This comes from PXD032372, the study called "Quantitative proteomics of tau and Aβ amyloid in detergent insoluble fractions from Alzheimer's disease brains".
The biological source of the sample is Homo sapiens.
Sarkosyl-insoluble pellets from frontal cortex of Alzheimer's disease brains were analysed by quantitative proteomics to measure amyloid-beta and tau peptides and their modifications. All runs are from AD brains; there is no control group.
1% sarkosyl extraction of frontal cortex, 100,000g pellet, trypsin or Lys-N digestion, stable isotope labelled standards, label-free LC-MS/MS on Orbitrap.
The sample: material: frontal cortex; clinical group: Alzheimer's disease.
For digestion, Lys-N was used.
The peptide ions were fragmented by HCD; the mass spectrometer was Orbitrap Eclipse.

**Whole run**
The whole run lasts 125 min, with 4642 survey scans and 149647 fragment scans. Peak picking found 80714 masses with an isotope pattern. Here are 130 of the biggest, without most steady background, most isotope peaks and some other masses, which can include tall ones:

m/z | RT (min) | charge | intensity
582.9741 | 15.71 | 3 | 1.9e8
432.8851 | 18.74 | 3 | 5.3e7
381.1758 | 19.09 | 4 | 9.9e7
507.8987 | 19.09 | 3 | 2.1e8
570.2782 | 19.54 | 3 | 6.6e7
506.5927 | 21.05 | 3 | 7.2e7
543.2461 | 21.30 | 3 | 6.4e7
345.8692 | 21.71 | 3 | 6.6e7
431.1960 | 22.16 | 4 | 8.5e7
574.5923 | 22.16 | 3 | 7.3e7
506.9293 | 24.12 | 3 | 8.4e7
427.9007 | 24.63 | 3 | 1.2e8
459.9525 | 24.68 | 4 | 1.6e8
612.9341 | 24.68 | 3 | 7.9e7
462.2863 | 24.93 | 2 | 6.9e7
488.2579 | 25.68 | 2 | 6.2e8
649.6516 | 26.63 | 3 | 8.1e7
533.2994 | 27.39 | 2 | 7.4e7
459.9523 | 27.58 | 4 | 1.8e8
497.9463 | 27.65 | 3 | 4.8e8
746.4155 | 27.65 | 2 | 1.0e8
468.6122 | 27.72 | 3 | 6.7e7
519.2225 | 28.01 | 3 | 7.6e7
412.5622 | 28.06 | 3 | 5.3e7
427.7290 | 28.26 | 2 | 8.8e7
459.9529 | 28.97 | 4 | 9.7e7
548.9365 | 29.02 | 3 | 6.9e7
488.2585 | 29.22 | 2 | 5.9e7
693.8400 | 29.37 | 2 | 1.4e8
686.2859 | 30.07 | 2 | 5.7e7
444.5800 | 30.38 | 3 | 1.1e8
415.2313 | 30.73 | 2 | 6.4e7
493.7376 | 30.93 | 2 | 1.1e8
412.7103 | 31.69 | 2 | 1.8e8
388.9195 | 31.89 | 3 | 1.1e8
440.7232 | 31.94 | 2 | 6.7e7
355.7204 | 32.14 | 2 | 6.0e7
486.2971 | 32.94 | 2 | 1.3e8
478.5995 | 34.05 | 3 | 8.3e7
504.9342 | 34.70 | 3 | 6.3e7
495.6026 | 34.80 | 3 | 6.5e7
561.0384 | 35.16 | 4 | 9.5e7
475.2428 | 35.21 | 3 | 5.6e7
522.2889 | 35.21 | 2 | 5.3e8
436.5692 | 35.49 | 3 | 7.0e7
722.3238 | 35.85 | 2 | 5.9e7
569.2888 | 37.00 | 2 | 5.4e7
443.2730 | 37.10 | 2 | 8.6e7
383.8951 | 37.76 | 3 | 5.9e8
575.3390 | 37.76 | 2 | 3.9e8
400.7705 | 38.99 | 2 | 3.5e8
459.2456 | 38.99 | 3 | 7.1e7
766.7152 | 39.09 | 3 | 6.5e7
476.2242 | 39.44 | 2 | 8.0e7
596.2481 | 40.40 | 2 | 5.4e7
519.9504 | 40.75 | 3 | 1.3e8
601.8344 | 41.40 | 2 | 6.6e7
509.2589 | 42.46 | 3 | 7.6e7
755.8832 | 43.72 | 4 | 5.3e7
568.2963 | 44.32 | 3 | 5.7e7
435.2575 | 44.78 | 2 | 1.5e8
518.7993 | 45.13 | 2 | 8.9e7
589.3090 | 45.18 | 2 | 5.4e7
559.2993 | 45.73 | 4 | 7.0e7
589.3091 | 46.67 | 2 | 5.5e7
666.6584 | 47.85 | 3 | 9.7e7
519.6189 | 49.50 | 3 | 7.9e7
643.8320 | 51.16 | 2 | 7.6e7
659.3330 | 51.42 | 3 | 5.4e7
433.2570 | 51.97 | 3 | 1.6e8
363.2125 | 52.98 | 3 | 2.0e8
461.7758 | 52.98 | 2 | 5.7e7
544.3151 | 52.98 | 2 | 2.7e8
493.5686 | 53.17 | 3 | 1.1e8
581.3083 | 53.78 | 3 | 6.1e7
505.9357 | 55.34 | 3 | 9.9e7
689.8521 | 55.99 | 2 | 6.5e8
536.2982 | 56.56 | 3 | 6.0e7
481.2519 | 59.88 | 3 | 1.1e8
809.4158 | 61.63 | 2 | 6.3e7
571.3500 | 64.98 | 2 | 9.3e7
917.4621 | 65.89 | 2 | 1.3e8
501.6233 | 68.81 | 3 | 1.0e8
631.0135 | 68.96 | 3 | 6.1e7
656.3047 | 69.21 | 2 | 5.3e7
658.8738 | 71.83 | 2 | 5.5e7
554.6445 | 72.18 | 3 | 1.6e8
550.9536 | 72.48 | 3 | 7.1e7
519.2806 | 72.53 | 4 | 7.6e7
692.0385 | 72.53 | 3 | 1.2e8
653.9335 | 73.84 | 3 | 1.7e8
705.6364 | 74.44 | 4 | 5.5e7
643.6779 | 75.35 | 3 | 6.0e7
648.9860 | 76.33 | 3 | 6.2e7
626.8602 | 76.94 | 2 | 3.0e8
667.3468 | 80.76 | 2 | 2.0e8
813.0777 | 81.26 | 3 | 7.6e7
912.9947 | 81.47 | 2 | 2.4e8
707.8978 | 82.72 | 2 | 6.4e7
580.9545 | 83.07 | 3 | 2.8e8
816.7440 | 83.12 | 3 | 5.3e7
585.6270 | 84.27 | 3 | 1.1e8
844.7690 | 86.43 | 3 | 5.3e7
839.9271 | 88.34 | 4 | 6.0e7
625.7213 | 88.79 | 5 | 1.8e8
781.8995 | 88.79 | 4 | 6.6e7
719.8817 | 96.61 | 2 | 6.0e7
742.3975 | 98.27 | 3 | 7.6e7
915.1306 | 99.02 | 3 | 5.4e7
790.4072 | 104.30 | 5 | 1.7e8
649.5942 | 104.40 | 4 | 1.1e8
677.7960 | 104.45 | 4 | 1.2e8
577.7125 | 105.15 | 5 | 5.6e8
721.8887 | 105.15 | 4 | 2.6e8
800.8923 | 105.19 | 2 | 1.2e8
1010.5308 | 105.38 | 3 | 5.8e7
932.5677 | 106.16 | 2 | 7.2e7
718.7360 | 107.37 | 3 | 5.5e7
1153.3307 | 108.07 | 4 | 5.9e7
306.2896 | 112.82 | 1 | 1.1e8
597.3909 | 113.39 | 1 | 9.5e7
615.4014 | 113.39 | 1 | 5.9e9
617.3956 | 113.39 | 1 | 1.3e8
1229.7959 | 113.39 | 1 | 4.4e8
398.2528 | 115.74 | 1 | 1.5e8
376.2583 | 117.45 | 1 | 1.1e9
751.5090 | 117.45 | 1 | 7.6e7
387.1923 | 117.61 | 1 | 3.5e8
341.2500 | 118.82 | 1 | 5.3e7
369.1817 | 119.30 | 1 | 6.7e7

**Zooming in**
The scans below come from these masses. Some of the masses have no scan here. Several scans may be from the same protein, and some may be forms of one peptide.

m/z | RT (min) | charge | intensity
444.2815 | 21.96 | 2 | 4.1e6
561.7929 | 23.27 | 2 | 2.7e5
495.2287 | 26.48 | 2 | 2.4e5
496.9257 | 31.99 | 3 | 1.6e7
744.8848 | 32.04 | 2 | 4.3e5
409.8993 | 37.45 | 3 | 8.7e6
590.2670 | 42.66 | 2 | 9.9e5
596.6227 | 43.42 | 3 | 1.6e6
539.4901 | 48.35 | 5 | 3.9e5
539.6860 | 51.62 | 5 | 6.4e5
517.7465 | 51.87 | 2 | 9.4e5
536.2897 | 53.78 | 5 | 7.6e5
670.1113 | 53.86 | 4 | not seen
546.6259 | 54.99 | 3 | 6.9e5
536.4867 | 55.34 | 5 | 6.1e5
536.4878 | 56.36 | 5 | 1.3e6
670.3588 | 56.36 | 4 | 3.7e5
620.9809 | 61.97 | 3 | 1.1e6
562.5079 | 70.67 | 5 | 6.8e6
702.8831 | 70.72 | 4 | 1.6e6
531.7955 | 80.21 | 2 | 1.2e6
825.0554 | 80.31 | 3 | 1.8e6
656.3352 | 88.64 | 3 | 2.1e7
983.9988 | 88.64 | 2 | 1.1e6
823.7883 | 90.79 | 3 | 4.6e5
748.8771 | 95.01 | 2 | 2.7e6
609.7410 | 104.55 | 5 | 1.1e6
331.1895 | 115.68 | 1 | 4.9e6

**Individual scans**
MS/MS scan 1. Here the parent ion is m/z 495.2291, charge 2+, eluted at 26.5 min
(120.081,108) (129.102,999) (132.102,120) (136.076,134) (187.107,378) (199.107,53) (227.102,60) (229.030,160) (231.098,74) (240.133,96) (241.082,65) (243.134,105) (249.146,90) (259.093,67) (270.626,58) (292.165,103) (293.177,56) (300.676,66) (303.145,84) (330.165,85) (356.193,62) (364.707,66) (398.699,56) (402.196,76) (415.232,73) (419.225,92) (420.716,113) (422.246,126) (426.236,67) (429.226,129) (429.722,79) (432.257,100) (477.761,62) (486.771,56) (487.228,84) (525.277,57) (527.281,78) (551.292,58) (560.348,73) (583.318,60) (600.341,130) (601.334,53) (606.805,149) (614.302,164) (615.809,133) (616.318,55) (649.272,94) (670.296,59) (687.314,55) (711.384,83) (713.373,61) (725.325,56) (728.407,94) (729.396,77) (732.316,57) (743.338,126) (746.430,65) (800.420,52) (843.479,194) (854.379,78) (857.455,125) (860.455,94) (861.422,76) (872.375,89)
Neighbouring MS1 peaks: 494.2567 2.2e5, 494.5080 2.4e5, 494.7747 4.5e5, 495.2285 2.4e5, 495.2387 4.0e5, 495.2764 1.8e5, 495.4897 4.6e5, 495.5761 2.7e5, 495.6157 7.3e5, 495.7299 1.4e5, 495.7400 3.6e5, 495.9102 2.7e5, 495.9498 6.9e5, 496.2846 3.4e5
Peak labels:
y2 +HF	303.145
y4 +PS	487.228
y6 +NM	732.316
b6	687.314
b2-H2O	240.133
b6-NH3	670.296
imm(F)	120.081
Interpretation: KENMPSHF, 50%
Another precursor seems to contribute: KSADC(cam)SVEEEPWKREK (4+), giving b4 402.196, y3 432.257, y4 560.348, y5 746.430, y6 843.479

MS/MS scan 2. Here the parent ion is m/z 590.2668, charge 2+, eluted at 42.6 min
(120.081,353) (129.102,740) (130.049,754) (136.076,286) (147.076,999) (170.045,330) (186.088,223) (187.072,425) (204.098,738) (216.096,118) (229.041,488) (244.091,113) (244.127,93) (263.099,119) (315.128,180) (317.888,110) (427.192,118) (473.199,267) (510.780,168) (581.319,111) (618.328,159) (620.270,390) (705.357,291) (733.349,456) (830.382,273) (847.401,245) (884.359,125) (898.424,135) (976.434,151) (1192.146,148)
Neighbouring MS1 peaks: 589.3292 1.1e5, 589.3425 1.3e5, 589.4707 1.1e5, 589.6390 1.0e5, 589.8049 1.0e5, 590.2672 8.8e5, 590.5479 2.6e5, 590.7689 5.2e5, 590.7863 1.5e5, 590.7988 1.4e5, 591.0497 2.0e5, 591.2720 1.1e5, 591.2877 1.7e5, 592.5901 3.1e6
Peak labels:
y1 +Q	147.076
y2 +G	204.098
b2 +KD	244.127
b4 +ND	473.199
b5 +F	620.270
b6 +I	733.349
b7 +N	847.401
b8 +E	976.434
y1-NH3	130.049
y2-H2O	186.088
y2-NH3	187.072
y3-H2O	315.128
a6	705.357
internal NE-CO	216.096
internal NE	244.091
imm(F)	120.081
Interpretation: KDNDFINEGQ, 50%; alternatively KDNDFLNEGQ, 50%
I/L variants: identical fragment masses.

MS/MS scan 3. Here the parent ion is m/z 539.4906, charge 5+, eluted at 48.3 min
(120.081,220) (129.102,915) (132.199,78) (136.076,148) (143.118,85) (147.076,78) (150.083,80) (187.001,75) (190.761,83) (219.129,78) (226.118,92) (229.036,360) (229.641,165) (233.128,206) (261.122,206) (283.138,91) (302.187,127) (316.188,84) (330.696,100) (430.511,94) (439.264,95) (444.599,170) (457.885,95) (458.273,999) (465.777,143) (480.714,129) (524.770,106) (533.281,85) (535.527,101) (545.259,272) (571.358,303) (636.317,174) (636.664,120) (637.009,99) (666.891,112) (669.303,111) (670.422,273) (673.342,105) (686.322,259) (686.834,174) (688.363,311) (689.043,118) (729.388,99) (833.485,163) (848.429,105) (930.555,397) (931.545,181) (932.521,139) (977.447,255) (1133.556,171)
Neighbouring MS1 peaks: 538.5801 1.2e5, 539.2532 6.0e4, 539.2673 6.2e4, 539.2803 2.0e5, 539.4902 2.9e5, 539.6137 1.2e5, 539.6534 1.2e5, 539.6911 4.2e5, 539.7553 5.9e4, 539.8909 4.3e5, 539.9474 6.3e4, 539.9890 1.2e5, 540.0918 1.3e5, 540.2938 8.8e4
Peak labels:
y4	458.273
y4^2+	229.641
y5 +L	571.358
y6 +V	670.422
y7 +Y	833.485
y8 +P	930.555
y8^2+	465.777
y19^3+	688.363
b2^2+ +KK	129.102
b5^2+ +M(ox)NL	316.188
internal PY-CO	233.128
internal PY	261.122
imm(Y)	136.076
Interpretation: KKM(ox)NLGVGAYRDDNGKPYVLPSVR, 90%

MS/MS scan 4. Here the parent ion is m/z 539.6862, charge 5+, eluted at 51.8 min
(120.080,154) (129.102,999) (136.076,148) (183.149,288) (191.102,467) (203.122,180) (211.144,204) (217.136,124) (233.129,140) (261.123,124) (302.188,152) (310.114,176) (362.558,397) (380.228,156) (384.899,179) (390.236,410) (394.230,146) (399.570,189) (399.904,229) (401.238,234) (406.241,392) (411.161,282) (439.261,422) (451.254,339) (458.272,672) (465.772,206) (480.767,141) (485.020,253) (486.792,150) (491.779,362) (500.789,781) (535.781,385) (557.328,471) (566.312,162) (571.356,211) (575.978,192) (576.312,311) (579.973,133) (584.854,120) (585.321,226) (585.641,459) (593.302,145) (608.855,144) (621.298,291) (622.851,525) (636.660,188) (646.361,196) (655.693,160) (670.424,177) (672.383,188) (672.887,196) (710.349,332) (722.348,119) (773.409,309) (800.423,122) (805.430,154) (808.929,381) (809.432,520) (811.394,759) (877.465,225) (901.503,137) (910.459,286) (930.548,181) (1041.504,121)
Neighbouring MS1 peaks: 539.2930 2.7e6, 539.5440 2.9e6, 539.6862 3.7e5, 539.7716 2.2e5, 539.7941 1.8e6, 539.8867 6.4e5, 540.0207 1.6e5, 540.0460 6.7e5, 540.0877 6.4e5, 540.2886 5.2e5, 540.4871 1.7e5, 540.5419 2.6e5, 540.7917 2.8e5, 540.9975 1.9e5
Against scan 3, this peptide measures about 0.98 Da heavier. Recurring here: that scan's b2^2+, y4, y5, y6, y8 and y8^2+.
Peak labels:
y4	458.272
y5 +L	571.356
y6 +V	670.424
y8 +PY	930.548
y8^2+	465.772
y14^2+	808.929
y17^3+ +GAY	636.660
b2^2+ +KK	129.102
b7^2+	394.230
y13-NH3^2+	722.348
y14-NH3^2+	800.423
imm(Y)	136.076
y14^2+ iso1	809.432
Interpretation: KKM(ox)NLGVGAYRDDN(deam)GKPYVLPSVR, 70%; alternatively KKM(ox)N(deam)LGVGAYRDDNGKPYVLPSVR, 5%
The site of the modification is ambiguous.

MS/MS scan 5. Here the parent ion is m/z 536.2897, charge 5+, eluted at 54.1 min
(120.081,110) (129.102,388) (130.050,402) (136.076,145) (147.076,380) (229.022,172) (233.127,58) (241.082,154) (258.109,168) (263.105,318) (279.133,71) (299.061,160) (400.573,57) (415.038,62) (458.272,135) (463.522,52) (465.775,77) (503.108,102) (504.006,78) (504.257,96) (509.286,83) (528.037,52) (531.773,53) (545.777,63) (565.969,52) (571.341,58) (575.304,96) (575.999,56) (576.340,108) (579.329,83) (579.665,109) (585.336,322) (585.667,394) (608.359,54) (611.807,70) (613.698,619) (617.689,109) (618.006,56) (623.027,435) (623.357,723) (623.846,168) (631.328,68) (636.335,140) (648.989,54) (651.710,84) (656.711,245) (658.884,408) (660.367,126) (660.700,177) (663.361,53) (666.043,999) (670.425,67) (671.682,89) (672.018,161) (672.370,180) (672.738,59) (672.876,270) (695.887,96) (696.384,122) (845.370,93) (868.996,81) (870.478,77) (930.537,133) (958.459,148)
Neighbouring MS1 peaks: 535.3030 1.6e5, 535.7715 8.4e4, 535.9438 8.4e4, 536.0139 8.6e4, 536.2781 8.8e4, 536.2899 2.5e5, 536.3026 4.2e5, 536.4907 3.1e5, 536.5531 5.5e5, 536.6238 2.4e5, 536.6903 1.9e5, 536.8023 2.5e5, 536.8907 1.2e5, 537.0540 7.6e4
Relative to scan 3, this peptide measures about 16.00 Da lighter. Recurring here: that scan's b2^2+, y4, y6, y8 and y8^2+.
Peak labels:
y4	458.272
y6 +VL	670.425
y8 +PY	930.537
y8^2+	465.775
y12^2+	672.876
y17^3+	636.335
b2^2+ +KK	129.102
imm(Y)	136.076
Interpretation: KKMNLGVGAYRDDNGKPYVLPSVR, 90%

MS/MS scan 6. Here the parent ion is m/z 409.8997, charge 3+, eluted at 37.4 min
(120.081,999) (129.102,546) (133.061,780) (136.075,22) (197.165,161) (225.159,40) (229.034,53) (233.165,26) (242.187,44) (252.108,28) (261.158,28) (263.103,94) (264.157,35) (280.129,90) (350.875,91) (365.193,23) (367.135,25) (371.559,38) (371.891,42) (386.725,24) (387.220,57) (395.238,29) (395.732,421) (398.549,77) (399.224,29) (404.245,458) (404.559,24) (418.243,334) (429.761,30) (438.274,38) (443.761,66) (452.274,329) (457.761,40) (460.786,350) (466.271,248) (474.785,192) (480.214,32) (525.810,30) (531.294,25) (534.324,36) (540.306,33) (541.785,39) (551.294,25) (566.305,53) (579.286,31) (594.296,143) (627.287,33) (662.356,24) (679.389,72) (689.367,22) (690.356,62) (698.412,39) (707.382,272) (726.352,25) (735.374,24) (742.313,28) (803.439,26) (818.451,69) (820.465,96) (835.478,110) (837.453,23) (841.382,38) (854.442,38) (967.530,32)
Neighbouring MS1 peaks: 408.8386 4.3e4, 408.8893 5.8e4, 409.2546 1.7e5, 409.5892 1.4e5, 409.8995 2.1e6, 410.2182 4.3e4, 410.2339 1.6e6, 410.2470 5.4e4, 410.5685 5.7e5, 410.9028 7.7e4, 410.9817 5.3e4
Peak labels:
y1 +N	133.061
y2 +F	280.129
b2 +KI	242.187
b6	698.412
b7 +H	835.478
b7^2+	418.243
b8^2+ +L	474.785
y2-NH3	263.103
y5-NH3	627.287
y6-NH3	742.313
y7-NH3	841.382
y9-NH3^2+	541.785
b2-NH3	225.159
b7-NH3	818.451
b8-NH3^2+	466.271
internal LF-CO	233.165
internal NH	252.108
internal LF	261.158
internal NHL	365.193
internal DNH	367.135
imm(F)	120.081
Interpretation: KIKVDNHLFN, 99%

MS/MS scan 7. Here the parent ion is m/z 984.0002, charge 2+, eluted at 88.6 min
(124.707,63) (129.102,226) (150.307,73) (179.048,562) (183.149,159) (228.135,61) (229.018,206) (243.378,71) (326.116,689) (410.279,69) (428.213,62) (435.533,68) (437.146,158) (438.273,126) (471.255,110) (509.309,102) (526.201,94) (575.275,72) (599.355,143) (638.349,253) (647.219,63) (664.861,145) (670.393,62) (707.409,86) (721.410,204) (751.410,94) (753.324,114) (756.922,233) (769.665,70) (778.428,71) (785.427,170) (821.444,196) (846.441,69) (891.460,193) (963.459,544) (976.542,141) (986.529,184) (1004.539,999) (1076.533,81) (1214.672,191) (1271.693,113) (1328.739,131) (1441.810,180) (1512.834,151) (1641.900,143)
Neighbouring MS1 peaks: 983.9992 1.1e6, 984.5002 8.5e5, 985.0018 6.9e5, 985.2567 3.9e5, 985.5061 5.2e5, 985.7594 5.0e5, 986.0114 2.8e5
Peak labels:
y1 +C(cam)	179.048
y2 +F	326.116
y4 +AE	526.201
y7 +GGL	753.324
y9 +PI	963.459
y10 +L	1076.533
b4	471.255
b5 +K	599.355
b7 +EY	891.460
b8 +L	1004.539
b10 +PI	1214.672
b11 +G	1271.693
b12 +G	1328.739
b12^2+	664.861
b13 +L	1441.810
b13^2+	721.410
b14 +A	1512.834
b14^2+	756.922
b15 +E	1641.900
b15^2+	821.444
y3-H2O	437.146
b8-H2O	986.529
a8	976.542
internal NL	228.135
internal PIGGL	438.273
internal PIGGLA	509.309
Interpretation: KNLDKEYLPIGGLAEFC(cam), 99%

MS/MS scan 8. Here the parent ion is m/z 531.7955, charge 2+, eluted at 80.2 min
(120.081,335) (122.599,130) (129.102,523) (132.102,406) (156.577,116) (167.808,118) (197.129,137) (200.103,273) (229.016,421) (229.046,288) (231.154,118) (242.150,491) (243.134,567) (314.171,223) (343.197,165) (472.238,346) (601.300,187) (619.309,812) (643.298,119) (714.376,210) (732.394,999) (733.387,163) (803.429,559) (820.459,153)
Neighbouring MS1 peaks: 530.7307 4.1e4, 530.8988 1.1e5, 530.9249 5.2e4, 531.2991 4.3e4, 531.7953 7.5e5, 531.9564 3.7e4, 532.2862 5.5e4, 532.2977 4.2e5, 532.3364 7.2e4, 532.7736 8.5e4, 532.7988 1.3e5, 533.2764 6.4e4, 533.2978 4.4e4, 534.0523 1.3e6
Peak labels:
y1 +L	132.102
b3 +KDV	343.197
b4 +E	472.238
b5 +F	619.309
b6 +L	732.394
b7 +A	803.429
y2-H2O	242.150
y2-NH3	243.134
y3-NH3	314.171
b5-H2O	601.300
b6-H2O	714.376
internal AQ	200.103
imm(F)	120.081
Interpretation: KDVEFLAQL, 99%

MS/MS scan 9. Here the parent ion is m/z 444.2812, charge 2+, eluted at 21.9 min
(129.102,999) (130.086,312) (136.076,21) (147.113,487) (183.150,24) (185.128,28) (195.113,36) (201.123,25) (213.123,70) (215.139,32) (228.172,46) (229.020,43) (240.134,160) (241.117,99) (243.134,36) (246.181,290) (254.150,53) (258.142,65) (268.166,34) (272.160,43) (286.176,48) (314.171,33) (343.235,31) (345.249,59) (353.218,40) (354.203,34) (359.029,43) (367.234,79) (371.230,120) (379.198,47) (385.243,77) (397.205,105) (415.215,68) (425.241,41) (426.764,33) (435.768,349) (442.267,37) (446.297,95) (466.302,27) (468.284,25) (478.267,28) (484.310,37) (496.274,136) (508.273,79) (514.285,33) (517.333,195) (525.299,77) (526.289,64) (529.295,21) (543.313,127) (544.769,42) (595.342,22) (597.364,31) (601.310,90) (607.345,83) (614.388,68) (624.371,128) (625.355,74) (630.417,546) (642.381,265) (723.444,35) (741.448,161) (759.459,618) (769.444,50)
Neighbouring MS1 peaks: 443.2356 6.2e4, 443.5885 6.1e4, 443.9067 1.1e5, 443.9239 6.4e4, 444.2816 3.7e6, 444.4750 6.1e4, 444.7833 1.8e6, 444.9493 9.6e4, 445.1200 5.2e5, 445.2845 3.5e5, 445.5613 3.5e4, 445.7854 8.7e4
Peak labels:
y1 +K	147.113
y2 +V	246.181
y3 +V	345.249
y4 +T	446.297
y5 +A	517.333
y6 +I	630.417
y7 +E	759.459
b2 +KE	258.142
b3 +I	371.230
b4 +A	442.267
b5 +T	543.313
b5^2+	272.160
b6 +V	642.381
b7 +V	741.448
y1-H2O	129.102
y1-NH3	130.086
y2-H2O	228.172
y4-NH3^2+	215.139
b2-H2O	240.134
b2-NH3	241.117
b3-H2O	353.218
b3-NH3	354.203
b4-NH3	425.241
b4-NH3^2+	213.123
b5-H2O	525.299
b5-NH3	526.289
b6-H2O	624.371
b6-NH3	625.355
b7-H2O	723.444
a3	343.235
a6	614.388
p-NH3^2+	435.768
internal IA	185.128
internal TV	201.123
internal EI	243.134
internal IAT-H2O	268.166
internal IAT	286.176
internal EIA	314.171
internal IATV	385.243
internal EIAT	415.215
Interpretation: KEIATVVK, 98%

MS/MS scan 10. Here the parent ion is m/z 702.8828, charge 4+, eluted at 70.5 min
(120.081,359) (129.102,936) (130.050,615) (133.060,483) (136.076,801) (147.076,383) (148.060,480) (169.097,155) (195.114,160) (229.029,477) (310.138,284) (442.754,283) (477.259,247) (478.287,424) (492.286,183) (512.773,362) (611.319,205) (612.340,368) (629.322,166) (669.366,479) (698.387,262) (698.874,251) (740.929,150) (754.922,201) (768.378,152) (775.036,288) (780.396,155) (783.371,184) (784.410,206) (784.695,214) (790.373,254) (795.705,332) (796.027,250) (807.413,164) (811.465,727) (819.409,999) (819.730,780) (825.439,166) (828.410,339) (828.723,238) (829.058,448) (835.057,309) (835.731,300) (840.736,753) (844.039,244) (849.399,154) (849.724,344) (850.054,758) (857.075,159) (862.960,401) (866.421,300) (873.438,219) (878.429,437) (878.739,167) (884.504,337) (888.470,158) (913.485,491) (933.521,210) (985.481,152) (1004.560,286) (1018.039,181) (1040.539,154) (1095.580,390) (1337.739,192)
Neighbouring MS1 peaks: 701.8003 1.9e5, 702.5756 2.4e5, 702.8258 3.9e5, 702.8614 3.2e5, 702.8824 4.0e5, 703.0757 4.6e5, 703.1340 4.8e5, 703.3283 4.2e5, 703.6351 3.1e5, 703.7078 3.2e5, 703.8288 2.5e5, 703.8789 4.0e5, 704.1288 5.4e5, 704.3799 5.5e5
Peak labels:
y5	612.340
y8 +HAI	933.521
y9 +A	1004.560
y12 +GYL	1337.739
y12^2+	669.366
y16^2+	862.960
y17^2+ +T	913.485
b9	884.504
b9^2+	442.754
b10^2+ +V	492.286
y1-H2O	129.102
y20-H2O^2+	1018.039
p-H2O^4+	698.387
imm(Y)	136.076
Interpretation: KDGRISVAGVTSSNVGYLAHAIHQVTK, 90%

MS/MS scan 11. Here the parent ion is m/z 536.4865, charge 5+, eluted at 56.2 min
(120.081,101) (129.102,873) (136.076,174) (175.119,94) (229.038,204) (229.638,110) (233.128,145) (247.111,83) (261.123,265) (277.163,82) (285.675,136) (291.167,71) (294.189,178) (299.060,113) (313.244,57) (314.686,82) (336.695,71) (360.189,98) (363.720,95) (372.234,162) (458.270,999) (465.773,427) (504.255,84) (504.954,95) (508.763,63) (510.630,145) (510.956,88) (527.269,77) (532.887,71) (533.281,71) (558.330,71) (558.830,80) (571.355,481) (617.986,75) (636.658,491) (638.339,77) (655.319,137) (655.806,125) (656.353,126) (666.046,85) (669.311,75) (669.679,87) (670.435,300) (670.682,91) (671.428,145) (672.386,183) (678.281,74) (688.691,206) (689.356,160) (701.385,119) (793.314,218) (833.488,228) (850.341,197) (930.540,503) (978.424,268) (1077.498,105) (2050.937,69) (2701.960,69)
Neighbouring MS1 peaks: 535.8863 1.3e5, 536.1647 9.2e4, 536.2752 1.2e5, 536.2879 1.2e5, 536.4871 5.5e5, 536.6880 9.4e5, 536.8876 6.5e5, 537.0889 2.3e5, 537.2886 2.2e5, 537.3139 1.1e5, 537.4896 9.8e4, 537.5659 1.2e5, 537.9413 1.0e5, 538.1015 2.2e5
Against scan 5, this peptide measures about 0.98 Da heavier. Recurring here: scan 5's b2^2+, y4, y8 and y8^2+. Shifted by that mass, divided by the ion's charge: that scan's y17^3+ to 636.658.
Peak labels:
y1 +R	175.119
y4 +PSV	458.270
y4^2+	229.638
y5 +L	571.355
y7 +YV	833.488
y8 +P	930.540
y8^2+	465.773
y10^2+ +GK	558.330
y17^3+	636.658
y18^3+ +V	669.679
y19^3+ +G	688.691
b2^2+ +KK	129.102
b6	672.386
b6^2+	336.695
p-H2O^5+	532.887
internal PY-CO	233.128
internal PY	261.123
internal PYV	360.189
imm(Y)	136.076
y10^2+ iso1	558.830
Interpretation: KKMNLGVGAYRDDN(deam)GKPYVLPSVR, 80%

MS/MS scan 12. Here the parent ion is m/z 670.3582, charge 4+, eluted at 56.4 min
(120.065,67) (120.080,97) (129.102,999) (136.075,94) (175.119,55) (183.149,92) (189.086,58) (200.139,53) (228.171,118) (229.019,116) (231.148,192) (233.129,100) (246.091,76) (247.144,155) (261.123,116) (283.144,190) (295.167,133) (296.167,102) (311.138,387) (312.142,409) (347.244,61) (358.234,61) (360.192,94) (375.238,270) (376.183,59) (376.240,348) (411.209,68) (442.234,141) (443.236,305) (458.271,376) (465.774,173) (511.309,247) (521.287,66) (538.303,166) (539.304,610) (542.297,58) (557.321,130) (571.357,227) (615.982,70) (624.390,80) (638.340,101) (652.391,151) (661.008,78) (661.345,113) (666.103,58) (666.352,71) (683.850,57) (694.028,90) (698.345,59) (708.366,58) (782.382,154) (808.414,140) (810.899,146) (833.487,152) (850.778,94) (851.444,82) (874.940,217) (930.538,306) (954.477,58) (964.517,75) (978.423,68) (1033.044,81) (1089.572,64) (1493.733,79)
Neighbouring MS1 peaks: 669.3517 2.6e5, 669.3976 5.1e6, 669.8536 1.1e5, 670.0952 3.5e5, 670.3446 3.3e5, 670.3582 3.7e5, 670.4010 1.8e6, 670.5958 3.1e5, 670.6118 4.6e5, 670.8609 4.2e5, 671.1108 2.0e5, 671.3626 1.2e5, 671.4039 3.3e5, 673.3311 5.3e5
Compared with scan 5, this peptide measures about 0.99 Da heavier. Shared peaks include that scan's b2^2+, y4, y8 and y8^2+.
Peak labels:
y1 +R	175.119
y4 +PSV	458.271
y5 +L	571.357
y7 +YV	833.487
y8 +P	930.538
y8^2+	465.774
y17^2+	954.477
y23^3+	850.778
b2^2+ +KK	129.102
b14^2+	782.382
b15^2+ +G	810.899
b16^2+ +K	874.940
b17^3+ +P	615.982
p-NH3^4+	666.103
internal PYV	360.192
imm(Y)	136.075
p-NH3^4+ iso1	666.352
Interpretation: KKMNLGVGAYRDDN(deam)GKPYVLPSVR, 75%

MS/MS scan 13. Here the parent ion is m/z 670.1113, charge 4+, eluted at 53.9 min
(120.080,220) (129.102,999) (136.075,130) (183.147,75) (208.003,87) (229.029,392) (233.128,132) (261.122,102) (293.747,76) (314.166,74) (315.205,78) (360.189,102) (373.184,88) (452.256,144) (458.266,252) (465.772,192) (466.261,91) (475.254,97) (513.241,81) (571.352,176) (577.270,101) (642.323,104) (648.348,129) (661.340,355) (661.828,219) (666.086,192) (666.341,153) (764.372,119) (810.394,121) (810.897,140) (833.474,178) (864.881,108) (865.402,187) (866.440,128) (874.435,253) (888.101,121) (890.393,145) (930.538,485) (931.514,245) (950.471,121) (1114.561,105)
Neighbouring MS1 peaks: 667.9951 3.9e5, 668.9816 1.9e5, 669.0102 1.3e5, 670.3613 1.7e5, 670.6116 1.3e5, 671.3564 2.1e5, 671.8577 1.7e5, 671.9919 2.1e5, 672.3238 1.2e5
The same neutral mass as scan 5, at another charge and at about the same time. The peaks in common include scan 5's b2^2+, y4, y8 and y8^2+.
Peak labels:
y4	458.266
y5 +L	571.352
y7 +YV	833.474
y8 +P	930.538
y8^2+	465.772
b2^2+ +KK	129.102
b15^2+	810.394
b16^2+ +K	874.435
internal PYV	360.189
imm(Y)	136.075
b15^2+ iso1	810.897
Interpretation: KKMNLGVGAYRDDNGKPYVLPSVR, 90%

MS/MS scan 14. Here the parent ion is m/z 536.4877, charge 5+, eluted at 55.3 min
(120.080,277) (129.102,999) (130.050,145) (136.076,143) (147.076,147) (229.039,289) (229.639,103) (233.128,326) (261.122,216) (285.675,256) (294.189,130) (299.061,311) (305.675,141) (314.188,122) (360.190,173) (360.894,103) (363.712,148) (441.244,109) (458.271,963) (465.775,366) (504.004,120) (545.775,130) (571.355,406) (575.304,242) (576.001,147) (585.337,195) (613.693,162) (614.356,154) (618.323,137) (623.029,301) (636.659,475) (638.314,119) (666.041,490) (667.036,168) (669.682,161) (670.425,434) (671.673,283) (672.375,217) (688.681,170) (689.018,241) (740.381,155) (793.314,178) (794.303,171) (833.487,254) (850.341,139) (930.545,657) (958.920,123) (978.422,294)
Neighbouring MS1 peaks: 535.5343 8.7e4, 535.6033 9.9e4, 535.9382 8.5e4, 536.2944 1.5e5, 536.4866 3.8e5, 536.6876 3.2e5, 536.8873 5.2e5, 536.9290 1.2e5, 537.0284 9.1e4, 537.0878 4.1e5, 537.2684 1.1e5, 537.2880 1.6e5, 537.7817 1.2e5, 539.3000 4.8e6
Against scan 13, this peptide measures about 0.99 Da heavier. Shared peaks include scan 13's b2^2+, y4, y5, y7, y8 and y8^2+.
Peak labels:
y4	458.271
y4^2+	229.639
y5 +L	571.355
y6 +V	670.425
y7 +Y	833.487
y8 +P	930.545
y8^2+	465.775
y17^3+	636.659
y18^3+ +V	669.682
y19^3+ +G	688.681
b2^2+ +KK	129.102
y4-NH3	441.244
internal PY-CO	233.128
internal PY	261.122
internal PYV	360.190
imm(Y)	136.076
y19^3+ iso1	689.018
Interpretation: KKMNLGVGAYRDDN(deam)GKPYVLPSVR, 65%; alternatively KKMN(deam)LGVGAYRDDNGKPYVLPSVR, 10%
The site of the modification is ambiguous.

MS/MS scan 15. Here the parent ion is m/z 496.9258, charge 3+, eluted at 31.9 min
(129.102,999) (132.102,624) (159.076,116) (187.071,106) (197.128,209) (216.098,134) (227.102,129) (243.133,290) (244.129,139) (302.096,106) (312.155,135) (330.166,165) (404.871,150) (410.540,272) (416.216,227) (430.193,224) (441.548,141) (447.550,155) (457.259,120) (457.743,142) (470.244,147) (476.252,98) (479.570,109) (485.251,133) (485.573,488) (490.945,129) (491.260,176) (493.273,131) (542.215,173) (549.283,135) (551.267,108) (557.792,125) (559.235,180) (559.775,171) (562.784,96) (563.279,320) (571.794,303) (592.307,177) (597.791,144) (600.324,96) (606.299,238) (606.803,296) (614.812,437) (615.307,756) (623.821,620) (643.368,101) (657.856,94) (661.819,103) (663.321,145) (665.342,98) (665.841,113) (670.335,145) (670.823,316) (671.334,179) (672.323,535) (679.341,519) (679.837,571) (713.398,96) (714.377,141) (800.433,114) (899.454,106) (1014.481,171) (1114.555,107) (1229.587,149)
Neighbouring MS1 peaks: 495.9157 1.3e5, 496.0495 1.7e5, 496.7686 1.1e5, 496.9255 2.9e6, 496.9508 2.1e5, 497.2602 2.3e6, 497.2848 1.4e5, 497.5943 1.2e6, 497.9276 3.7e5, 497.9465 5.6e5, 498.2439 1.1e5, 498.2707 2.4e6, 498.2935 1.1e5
Peak labels:
y1 +L	132.102
b2 +KD	244.129
b4 +AD	430.193
b5 +E	559.235
b8^2+ +AKR	457.743
b10^2+ +VE	571.794
b11^2+ +S	615.307
b12^2+ +Q	679.341
y2-NH3	243.133
y3-NH3	330.166
y6-H2O	713.398
y6-NH3	714.377
y8-NH3^2+	457.259
y11-NH3^2+	614.812
y12-NH3^2+	672.323
b2-NH3	227.102
b5-NH3	542.215
b10-H2O^2+	562.784
b10-NH3^2+	563.279
b11-H2O^2+	606.299
b12-H2O^2+	670.335
b12-NH3^2+	670.823
internal DA-CO	159.076
internal DA	187.071
internal SQ	216.098
internal DAD	302.096
b11-H2O^2+ iso1	606.803
b12^2+ iso1	679.837
Interpretation: KDADEAKRVESQL, 99%

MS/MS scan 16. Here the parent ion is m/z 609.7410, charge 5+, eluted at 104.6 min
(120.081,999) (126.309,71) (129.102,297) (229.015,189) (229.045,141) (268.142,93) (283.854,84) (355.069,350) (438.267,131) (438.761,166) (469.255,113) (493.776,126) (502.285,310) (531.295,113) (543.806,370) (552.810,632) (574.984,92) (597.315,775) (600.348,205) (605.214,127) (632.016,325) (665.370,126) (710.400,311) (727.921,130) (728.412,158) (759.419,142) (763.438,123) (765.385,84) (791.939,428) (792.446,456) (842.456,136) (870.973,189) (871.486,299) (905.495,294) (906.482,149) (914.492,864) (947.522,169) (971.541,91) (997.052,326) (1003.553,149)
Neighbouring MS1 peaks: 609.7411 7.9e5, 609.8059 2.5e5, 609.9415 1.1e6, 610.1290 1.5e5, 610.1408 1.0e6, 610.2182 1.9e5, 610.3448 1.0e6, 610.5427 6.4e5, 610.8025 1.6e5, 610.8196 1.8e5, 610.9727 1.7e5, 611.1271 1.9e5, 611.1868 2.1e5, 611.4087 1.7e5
Peak labels:
y3 +RFF	469.255
y4 +Q	597.315
y5 +L	710.400
y12^2+	727.921
y13^2+ +A	763.438
y14^2+ +G	791.939
y15^2+ +T	842.456
y16^2+ +G	870.973
y17^2+ +S	914.492
b8^2+	438.267
b9 +Q	1003.553
b9^2+	502.285
b10^2+ +T	552.810
y17-H2O^2+	905.495
b7-NH3	759.419
b9-NH3^2+	493.776
b10-H2O^2+	543.806
b11-H2O^2+	600.348
imm(F)	120.081
y14^2+ iso1	792.446
Interpretation: KSGRFVTVQTISGTGALRIGASFLQRFF, 90%

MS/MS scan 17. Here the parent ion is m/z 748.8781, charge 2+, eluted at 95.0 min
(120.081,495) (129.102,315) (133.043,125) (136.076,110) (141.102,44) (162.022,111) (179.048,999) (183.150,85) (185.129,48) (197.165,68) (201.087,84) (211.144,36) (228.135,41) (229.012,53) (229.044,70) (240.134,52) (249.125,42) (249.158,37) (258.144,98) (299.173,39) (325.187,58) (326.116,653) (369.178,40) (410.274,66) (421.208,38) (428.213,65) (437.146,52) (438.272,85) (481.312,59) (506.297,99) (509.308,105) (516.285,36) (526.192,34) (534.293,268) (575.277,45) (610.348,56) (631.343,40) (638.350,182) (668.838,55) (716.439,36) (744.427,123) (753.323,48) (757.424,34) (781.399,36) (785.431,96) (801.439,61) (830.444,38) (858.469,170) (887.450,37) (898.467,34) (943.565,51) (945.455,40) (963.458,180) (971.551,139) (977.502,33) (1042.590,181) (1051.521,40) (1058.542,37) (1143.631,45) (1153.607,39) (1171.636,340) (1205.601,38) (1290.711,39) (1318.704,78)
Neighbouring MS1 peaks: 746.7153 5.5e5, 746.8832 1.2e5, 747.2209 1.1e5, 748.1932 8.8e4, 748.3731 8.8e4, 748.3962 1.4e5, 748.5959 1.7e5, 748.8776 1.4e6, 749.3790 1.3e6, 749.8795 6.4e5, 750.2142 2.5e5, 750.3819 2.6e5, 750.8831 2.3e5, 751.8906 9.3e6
Relative to scan 7, this peptide measures about 470.24 Da lighter. Shared peaks include scan 7's y1, y2, y4, y7 and y9. Moved by the same mass: scan 7's b7 to 421.208 (b3 here), b8 to 534.293 (b4 here), b10 to 744.427 (b6 here), b13 to 971.551 (b9 here), b14 to 1042.590 (b10 here).
Peak labels:
y1 +C(cam)	179.048
y2 +F	326.116
y4 +AE	526.192
y7 +GGL	753.323
y9 +PI	963.458
b2 +KE	258.144
b3 +Y	421.208
b4 +L	534.293
b5 +P	631.343
b6 +I	744.427
b8 +GG	858.469
b9 +L	971.551
b10 +A	1042.590
b11 +E	1171.636
b12 +F	1318.704
y3-H2O	437.146
y9-H2O	945.455
b2-H2O	240.134
b4-H2O	516.285
a4	506.297
a9	943.565
a11	1143.631
a12	1290.711
internal LP-CO	183.150
internal LA	185.129
internal AE	201.087
internal LP	211.144
internal IGG	228.135
internal GGLA	299.173
internal PIGG	325.187
internal PIGGL	438.272
internal PIGGLA	509.308
imm(F)	120.081
imm(C(cam))	133.043
imm(Y)	136.076
Interpretation: KEYLPIGGLAEFC(cam), 99%

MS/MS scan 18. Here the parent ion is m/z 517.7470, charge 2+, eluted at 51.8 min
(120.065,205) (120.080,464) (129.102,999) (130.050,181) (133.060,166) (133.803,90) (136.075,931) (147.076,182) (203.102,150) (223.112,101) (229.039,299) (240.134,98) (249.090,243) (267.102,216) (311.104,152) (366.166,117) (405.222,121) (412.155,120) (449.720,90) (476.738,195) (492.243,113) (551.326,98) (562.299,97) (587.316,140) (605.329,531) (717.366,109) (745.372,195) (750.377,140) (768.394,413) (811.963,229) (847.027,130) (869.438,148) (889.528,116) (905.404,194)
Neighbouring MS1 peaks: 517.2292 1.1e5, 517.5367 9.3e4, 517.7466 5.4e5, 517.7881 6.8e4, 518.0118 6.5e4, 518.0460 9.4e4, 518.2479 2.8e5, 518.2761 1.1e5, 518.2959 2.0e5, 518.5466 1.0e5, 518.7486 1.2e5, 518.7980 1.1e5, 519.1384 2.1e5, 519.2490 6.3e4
Peak labels:
y1 +T	120.065
y2 +M(ox)	267.102
b4	492.243
b5 +I	605.329
b6 +Y	768.394
y2-CH4SO	203.102
y2-H2O	249.090
y3-CH4SO	366.166
y3-H2O	412.155
b2-H2O	240.134
b5-H2O	587.316
b6-H2O	750.377
internal YM(ox)	311.104
imm(F)	120.080
imm(Y)	136.075
Interpretation: KEFSIYM(ox)T, 99%

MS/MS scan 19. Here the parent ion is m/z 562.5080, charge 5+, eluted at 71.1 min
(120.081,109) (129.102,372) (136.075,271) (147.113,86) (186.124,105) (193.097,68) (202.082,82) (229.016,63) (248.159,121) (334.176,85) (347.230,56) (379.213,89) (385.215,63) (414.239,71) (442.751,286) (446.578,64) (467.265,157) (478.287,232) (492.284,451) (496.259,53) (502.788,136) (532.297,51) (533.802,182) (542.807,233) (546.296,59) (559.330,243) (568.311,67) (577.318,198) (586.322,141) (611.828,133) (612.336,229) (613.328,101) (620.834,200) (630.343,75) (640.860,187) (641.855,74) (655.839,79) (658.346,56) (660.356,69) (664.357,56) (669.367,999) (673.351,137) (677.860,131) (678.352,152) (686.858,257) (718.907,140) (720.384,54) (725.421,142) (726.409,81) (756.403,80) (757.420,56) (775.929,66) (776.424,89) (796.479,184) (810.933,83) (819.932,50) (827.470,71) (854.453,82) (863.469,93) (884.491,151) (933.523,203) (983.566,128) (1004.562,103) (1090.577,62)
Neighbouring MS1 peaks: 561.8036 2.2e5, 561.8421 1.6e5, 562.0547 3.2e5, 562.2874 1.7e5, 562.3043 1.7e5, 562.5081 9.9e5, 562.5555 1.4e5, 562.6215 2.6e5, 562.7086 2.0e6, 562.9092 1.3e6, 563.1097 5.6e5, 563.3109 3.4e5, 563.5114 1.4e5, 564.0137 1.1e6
Same neutral mass as scan 10, in a different charge state. Recurring here: that scan's b9, b9^2+, b10^2+, y5, y8, y9 and y12^2+.
Peak labels:
y1 +K	147.113
y2 +T	248.159
y3 +V	347.230
y5 +HQ	612.336
y6 +I	725.421
y7 +A	796.479
y8 +H	933.523
y8^2+	467.265
y9 +A	1004.562
y9^2+	502.788
y10^2+ +L	559.330
y11^2+ +Y	640.860
y12^2+ +G	669.367
y12^3+	446.578
y13^2+ +V	718.907
y14^2+ +N	775.929
b8	827.470
b8^2+	414.239
b9 +G	884.491
b9^2+	442.751
b10 +V	983.566
b10^2+	492.284
b11^2+ +T	542.807
b12^2+ +S	586.322
b14^2+ +SN	686.858
b25^3+	854.453
y1-H2O	129.102
y12-H2O^2+	660.356
y15-NH3^2+	810.933
b11-H2O^2+	533.802
b12-H2O^2+	577.318
b13-H2O^2+	620.834
b14-H2O^2+	677.860
b14-NH3^2+	678.352
b16-NH3^2+	756.403
b22-NH3^2+	1090.577
internal SN	202.082
internal GYL	334.176
imm(Y)	136.075
y14^2+ iso1	776.424
Interpretation: KDGRISVAGVTSSNVGYLAHAIHQVTK, 99%

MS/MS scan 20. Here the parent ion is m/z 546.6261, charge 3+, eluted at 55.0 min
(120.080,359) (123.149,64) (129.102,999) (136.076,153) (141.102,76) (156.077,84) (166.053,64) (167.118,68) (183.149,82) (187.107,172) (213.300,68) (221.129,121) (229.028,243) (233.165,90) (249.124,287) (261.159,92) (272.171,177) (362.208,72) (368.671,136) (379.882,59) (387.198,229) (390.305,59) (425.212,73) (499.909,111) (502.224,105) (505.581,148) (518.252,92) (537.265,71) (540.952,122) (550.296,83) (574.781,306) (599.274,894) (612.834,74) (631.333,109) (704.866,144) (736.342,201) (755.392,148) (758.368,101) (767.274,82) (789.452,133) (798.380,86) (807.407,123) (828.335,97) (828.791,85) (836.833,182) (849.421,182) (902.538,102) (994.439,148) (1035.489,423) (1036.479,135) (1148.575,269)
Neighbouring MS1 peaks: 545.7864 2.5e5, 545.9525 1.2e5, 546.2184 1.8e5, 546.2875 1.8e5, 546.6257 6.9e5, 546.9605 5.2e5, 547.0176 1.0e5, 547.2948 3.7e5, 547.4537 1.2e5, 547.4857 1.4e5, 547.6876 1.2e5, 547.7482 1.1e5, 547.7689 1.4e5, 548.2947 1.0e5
Peak labels:
y2 +RP	272.171
y3 +D	387.198
y4 +D	502.224
y5 +P	599.274
y6 +H	736.342
y6^2+	368.671
y7 +L	849.421
y7^2+	425.212
y9 +GE	1035.489
y9^2+	518.252
y10 +I	1148.575
y10^2+	574.781
y11^2+ +I	631.333
y12^2+ +F	704.866
y13^2+ +T	755.392
b7	789.452
b8 +L	902.538
p-NH3^3+	540.952
internal TF-CO	221.129
internal FI-CO	233.165
internal TF	249.124
internal FI	261.159
internal TFI	362.208
imm(F)	120.080
Interpretation: KTFIIGELHPDDRP, 99%

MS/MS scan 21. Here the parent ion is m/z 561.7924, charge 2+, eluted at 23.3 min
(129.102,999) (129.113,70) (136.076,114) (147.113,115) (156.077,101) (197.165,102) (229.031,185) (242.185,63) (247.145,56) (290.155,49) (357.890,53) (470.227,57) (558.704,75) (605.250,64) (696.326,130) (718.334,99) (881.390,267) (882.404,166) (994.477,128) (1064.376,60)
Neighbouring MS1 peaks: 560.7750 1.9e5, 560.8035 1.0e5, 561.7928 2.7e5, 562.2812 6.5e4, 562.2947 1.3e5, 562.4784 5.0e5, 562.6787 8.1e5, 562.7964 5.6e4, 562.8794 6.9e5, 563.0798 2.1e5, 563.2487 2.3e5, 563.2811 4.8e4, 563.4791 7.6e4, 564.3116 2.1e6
Peak labels:
y1 +K	147.113
y5	605.250
y6 +I	718.334
y7 +Y	881.390
y8 +I	994.477
b2 +KI	242.185
y1-H2O	129.102
imm(Y)	136.076
Interpretation: KIYIDDNNK, 99%

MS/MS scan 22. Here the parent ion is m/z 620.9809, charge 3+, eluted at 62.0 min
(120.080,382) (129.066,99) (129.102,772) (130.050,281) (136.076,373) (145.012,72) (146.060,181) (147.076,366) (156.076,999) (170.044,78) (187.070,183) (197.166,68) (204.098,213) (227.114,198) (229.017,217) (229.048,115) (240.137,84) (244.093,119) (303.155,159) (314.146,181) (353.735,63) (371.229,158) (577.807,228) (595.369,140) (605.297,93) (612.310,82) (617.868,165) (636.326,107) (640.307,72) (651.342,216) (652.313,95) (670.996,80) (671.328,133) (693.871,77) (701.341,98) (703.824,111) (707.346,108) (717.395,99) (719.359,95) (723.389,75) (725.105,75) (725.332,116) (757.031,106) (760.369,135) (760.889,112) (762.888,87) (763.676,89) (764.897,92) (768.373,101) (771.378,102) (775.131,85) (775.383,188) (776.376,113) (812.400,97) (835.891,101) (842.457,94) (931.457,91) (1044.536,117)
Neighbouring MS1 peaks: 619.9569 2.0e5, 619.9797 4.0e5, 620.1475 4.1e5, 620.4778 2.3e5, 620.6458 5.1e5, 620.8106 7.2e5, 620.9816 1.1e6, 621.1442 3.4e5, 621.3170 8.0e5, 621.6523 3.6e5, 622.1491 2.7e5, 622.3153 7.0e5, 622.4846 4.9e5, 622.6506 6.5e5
Peak labels:
y1 +Q	147.076
y2 +G	204.098
b3 +KEL	371.229
b10^2+	577.807
b11^2+ +F	651.342
y1-H2O	129.066
y1-NH3	130.050
y2-NH3	187.070
b2-H2O	240.137
imm(F)	120.080
Interpretation: KELPTLKDNDFINEGQ, 90%

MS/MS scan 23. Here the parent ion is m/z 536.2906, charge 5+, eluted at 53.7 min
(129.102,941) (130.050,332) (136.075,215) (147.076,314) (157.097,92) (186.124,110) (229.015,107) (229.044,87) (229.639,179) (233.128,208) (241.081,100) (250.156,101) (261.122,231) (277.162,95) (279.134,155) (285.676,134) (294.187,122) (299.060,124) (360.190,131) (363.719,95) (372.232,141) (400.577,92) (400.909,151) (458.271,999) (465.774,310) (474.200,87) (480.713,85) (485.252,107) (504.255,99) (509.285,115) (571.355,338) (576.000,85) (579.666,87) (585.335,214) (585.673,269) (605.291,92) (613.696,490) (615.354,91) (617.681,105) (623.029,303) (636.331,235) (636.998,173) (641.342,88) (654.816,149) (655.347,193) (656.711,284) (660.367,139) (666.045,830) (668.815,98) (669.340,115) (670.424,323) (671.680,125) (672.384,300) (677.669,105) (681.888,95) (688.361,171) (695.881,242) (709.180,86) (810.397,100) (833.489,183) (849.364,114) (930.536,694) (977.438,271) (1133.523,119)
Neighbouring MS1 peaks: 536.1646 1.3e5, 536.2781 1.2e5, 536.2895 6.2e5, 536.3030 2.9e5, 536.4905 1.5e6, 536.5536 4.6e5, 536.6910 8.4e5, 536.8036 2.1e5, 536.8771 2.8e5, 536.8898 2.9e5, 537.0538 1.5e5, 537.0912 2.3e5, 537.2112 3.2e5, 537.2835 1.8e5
The same neutral mass as scan 13, at another charge and at about the same time. The peaks in common include scan 13's b2^2+, b15^2+, y4, y5, y7, y8 and y8^2+.
Peak labels:
y4	458.271
y4^2+	229.639
y5 +L	571.355
y6 +V	670.424
y7 +Y	833.489
y8 +P	930.536
y8^2+	465.774
y17^3+	636.331
y19^3+ +GV	688.361
b2^2+ +KK	129.102
b6	672.384
b15^2+	810.397
b4-NH3	485.252
internal GV	157.097
internal GK	186.124
internal PY-CO	233.128
internal PY	261.122
internal PYV	360.190
imm(Y)	136.075
Interpretation: KKMNLGVGAYRDDNGKPYVLPSVR, 90%

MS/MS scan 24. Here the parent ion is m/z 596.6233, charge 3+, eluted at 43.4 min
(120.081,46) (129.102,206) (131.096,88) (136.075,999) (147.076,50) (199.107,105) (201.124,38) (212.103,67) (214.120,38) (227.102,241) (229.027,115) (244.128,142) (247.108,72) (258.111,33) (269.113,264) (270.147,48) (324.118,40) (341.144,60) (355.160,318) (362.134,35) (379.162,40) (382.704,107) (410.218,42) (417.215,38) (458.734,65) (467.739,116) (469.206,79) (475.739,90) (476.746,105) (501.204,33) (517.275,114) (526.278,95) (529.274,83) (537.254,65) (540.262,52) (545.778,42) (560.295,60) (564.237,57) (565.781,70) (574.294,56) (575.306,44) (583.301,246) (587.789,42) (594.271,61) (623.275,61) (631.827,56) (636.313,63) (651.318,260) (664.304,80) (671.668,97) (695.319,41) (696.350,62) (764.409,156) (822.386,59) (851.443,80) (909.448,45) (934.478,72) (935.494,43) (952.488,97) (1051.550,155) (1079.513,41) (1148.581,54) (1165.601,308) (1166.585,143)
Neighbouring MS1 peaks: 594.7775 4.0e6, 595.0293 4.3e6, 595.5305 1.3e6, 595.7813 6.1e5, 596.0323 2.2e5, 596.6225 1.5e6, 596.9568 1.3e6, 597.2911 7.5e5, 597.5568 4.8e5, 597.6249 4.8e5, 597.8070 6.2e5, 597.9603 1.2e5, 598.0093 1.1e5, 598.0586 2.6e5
Peak labels:
y2 +YS	269.113
y5 +PEQ	623.275
b7	651.318
b8 +I	764.409
b8^2+	382.704
b9 +S	851.443
b10 +T	952.488
b10^2+	476.746
b11 +V	1051.550
b11^2+	526.278
b12 +N	1165.601
b12^2+	583.301
b13^2+ +P	631.827
b14^2+ +E	696.350
y3-H2O	379.162
b9-H2O^2+	417.215
b10-H2O	934.478
b10-H2O^2+	467.739
b11-H2O^2+	517.275
b12-NH3	1148.581
b12-H2O^2+	574.294
internal PE-CO	199.107
internal IS	201.124
internal NP	212.103
internal VN	214.120
internal PE	227.102
internal NPE	341.144
internal PEQ	355.160
internal NPEQ	469.206
imm(Y)	136.075
Interpretation: KHGAGAEISTVNPEQYS, 99%

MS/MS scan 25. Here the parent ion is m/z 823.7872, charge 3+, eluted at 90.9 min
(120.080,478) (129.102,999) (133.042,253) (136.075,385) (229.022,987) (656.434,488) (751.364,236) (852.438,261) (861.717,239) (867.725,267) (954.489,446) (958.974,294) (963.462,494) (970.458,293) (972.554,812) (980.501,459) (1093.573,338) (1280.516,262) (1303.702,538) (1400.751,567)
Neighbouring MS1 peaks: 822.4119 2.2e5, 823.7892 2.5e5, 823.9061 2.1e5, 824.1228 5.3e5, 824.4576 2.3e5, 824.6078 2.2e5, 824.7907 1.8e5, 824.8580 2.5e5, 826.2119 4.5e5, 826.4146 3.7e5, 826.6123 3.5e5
Peak labels:
y10	1093.573
y12 +PL	1303.702
y13 +P	1400.751
b6	656.434
b9 +VC(cam)G	972.554
y9-NH3	963.462
imm(C(cam))	133.042
Interpretation: KSTLILVC(cam)GPPPLIQTAAHPNLE, 90%

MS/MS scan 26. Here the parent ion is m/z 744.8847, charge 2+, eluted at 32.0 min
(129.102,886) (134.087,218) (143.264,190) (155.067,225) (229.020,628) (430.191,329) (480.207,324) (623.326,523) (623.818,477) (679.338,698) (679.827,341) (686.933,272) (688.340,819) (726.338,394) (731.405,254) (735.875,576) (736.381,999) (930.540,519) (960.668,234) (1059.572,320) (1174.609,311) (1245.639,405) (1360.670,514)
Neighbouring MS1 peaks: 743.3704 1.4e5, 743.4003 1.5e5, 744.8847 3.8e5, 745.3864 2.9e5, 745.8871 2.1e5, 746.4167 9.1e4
Peak labels:
y6	731.405
y8 +AK	930.540
y9 +E	1059.572
y10 +D	1174.609
y11 +A	1245.639
y11^2+	623.326
y12 +D	1360.670
b4	430.191
b12^2+	679.338
p-H2O^2+	735.875
p-NH3^2+	736.381
Interpretation: KDADEAKRVESQL, 99%

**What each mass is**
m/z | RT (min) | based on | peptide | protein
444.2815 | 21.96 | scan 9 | KEIATVVK | GOT2
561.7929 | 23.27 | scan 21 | KIYIDDNNK | PIP4K2A
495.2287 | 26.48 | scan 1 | KENMPSHF (only a guess) | PIP4K2A, if the peptide is right
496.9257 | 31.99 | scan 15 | KDADEAKRVESQL | GOT2
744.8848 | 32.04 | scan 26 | KDADEAKRVESQL | GOT2
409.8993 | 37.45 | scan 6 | KIKVDNHLFN | PIP4K2A (or a close relative)
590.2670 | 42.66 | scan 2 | KDNDFINEGQ (I or L uncertain) | PIP4K2A (or a close relative)
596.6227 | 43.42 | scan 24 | KHGAGAEISTVNPEQYS | PIP4K2A (or a close relative)
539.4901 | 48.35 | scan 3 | KKM(ox)NLGVGAYRDDNGKPYVLPSVR | GOT2
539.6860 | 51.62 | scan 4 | KKM(ox)NLGVGAYRDDN(deam)GKPYVLPSVR (uncertain) | GOT2, if the peptide is right
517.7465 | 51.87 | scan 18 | KEFSIYM(ox)T | GOT2
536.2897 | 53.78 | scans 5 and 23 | KKMNLGVGAYRDDNGKPYVLPSVR | GOT2
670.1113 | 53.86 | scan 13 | KKMNLGVGAYRDDNGKPYVLPSVR | GOT2
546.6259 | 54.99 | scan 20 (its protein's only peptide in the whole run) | KTFIIGELHPDDRP | CYB5A (rests on one peptide)
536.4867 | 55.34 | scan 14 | KKMNLGVGAYRDDN(deam)GKPYVLPSVR (uncertain) | GOT2, if the peptide is right
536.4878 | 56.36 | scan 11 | KKMNLGVGAYRDDN(deam)GKPYVLPSVR (uncertain) | GOT2, if the peptide is right
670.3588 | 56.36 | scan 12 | KKMNLGVGAYRDDN(deam)GKPYVLPSVR (uncertain) | GOT2, if the peptide is right
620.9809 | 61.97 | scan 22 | KELPTLKDNDFINEGQ | PIP4K2A
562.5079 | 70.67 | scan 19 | KDGRISVAGVTSSNVGYLAHAIHQVTK | GOT2
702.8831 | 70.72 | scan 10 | KDGRISVAGVTSSNVGYLAHAIHQVTK | GOT2
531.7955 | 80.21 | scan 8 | KDVEFLAQL | PIP4K2A
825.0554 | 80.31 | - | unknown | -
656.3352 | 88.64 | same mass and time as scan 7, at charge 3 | KNLDKEYLPIGGLAEFC(cam) | GOT2
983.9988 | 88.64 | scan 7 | KNLDKEYLPIGGLAEFC(cam) | GOT2
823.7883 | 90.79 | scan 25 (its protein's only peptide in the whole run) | KSTLILVC(cam)GPPPLIQTAAHPNLE | CYB5R2 (rests on one peptide)
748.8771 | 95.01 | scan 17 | KEYLPIGGLAEFC(cam) | GOT2
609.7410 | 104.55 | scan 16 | KSGRFVTVQTISGTGALRIGASFLQRFF | GOT2
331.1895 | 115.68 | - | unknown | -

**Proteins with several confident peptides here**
- Scans 2, 6, 8, 21, 22 and 24: 6 peptides of Phosphatidylinositol 5-phosphate 4-kinase type-2 alpha (PIP4K2A, P48426). These scans cover residues 71-80, 228-252, 261-269 and 378-394 of its 406 residues. 3 of the peptides could also come from a close relative. Scan 1 may belong here too.
- Scans 3, 5, 7, 9, 10, 13, 15, 16, 17, 18, 19, 23 and 26: 8 peptides of Aspartate aminotransferase, mitochondrial (GOT2, P00505). These scans cover residues 58-81, 90-106, 122-149, 227-234, 296-308 and 396-430 of its 430 residues. Scans 4, 11, 12 and 14 may belong here too.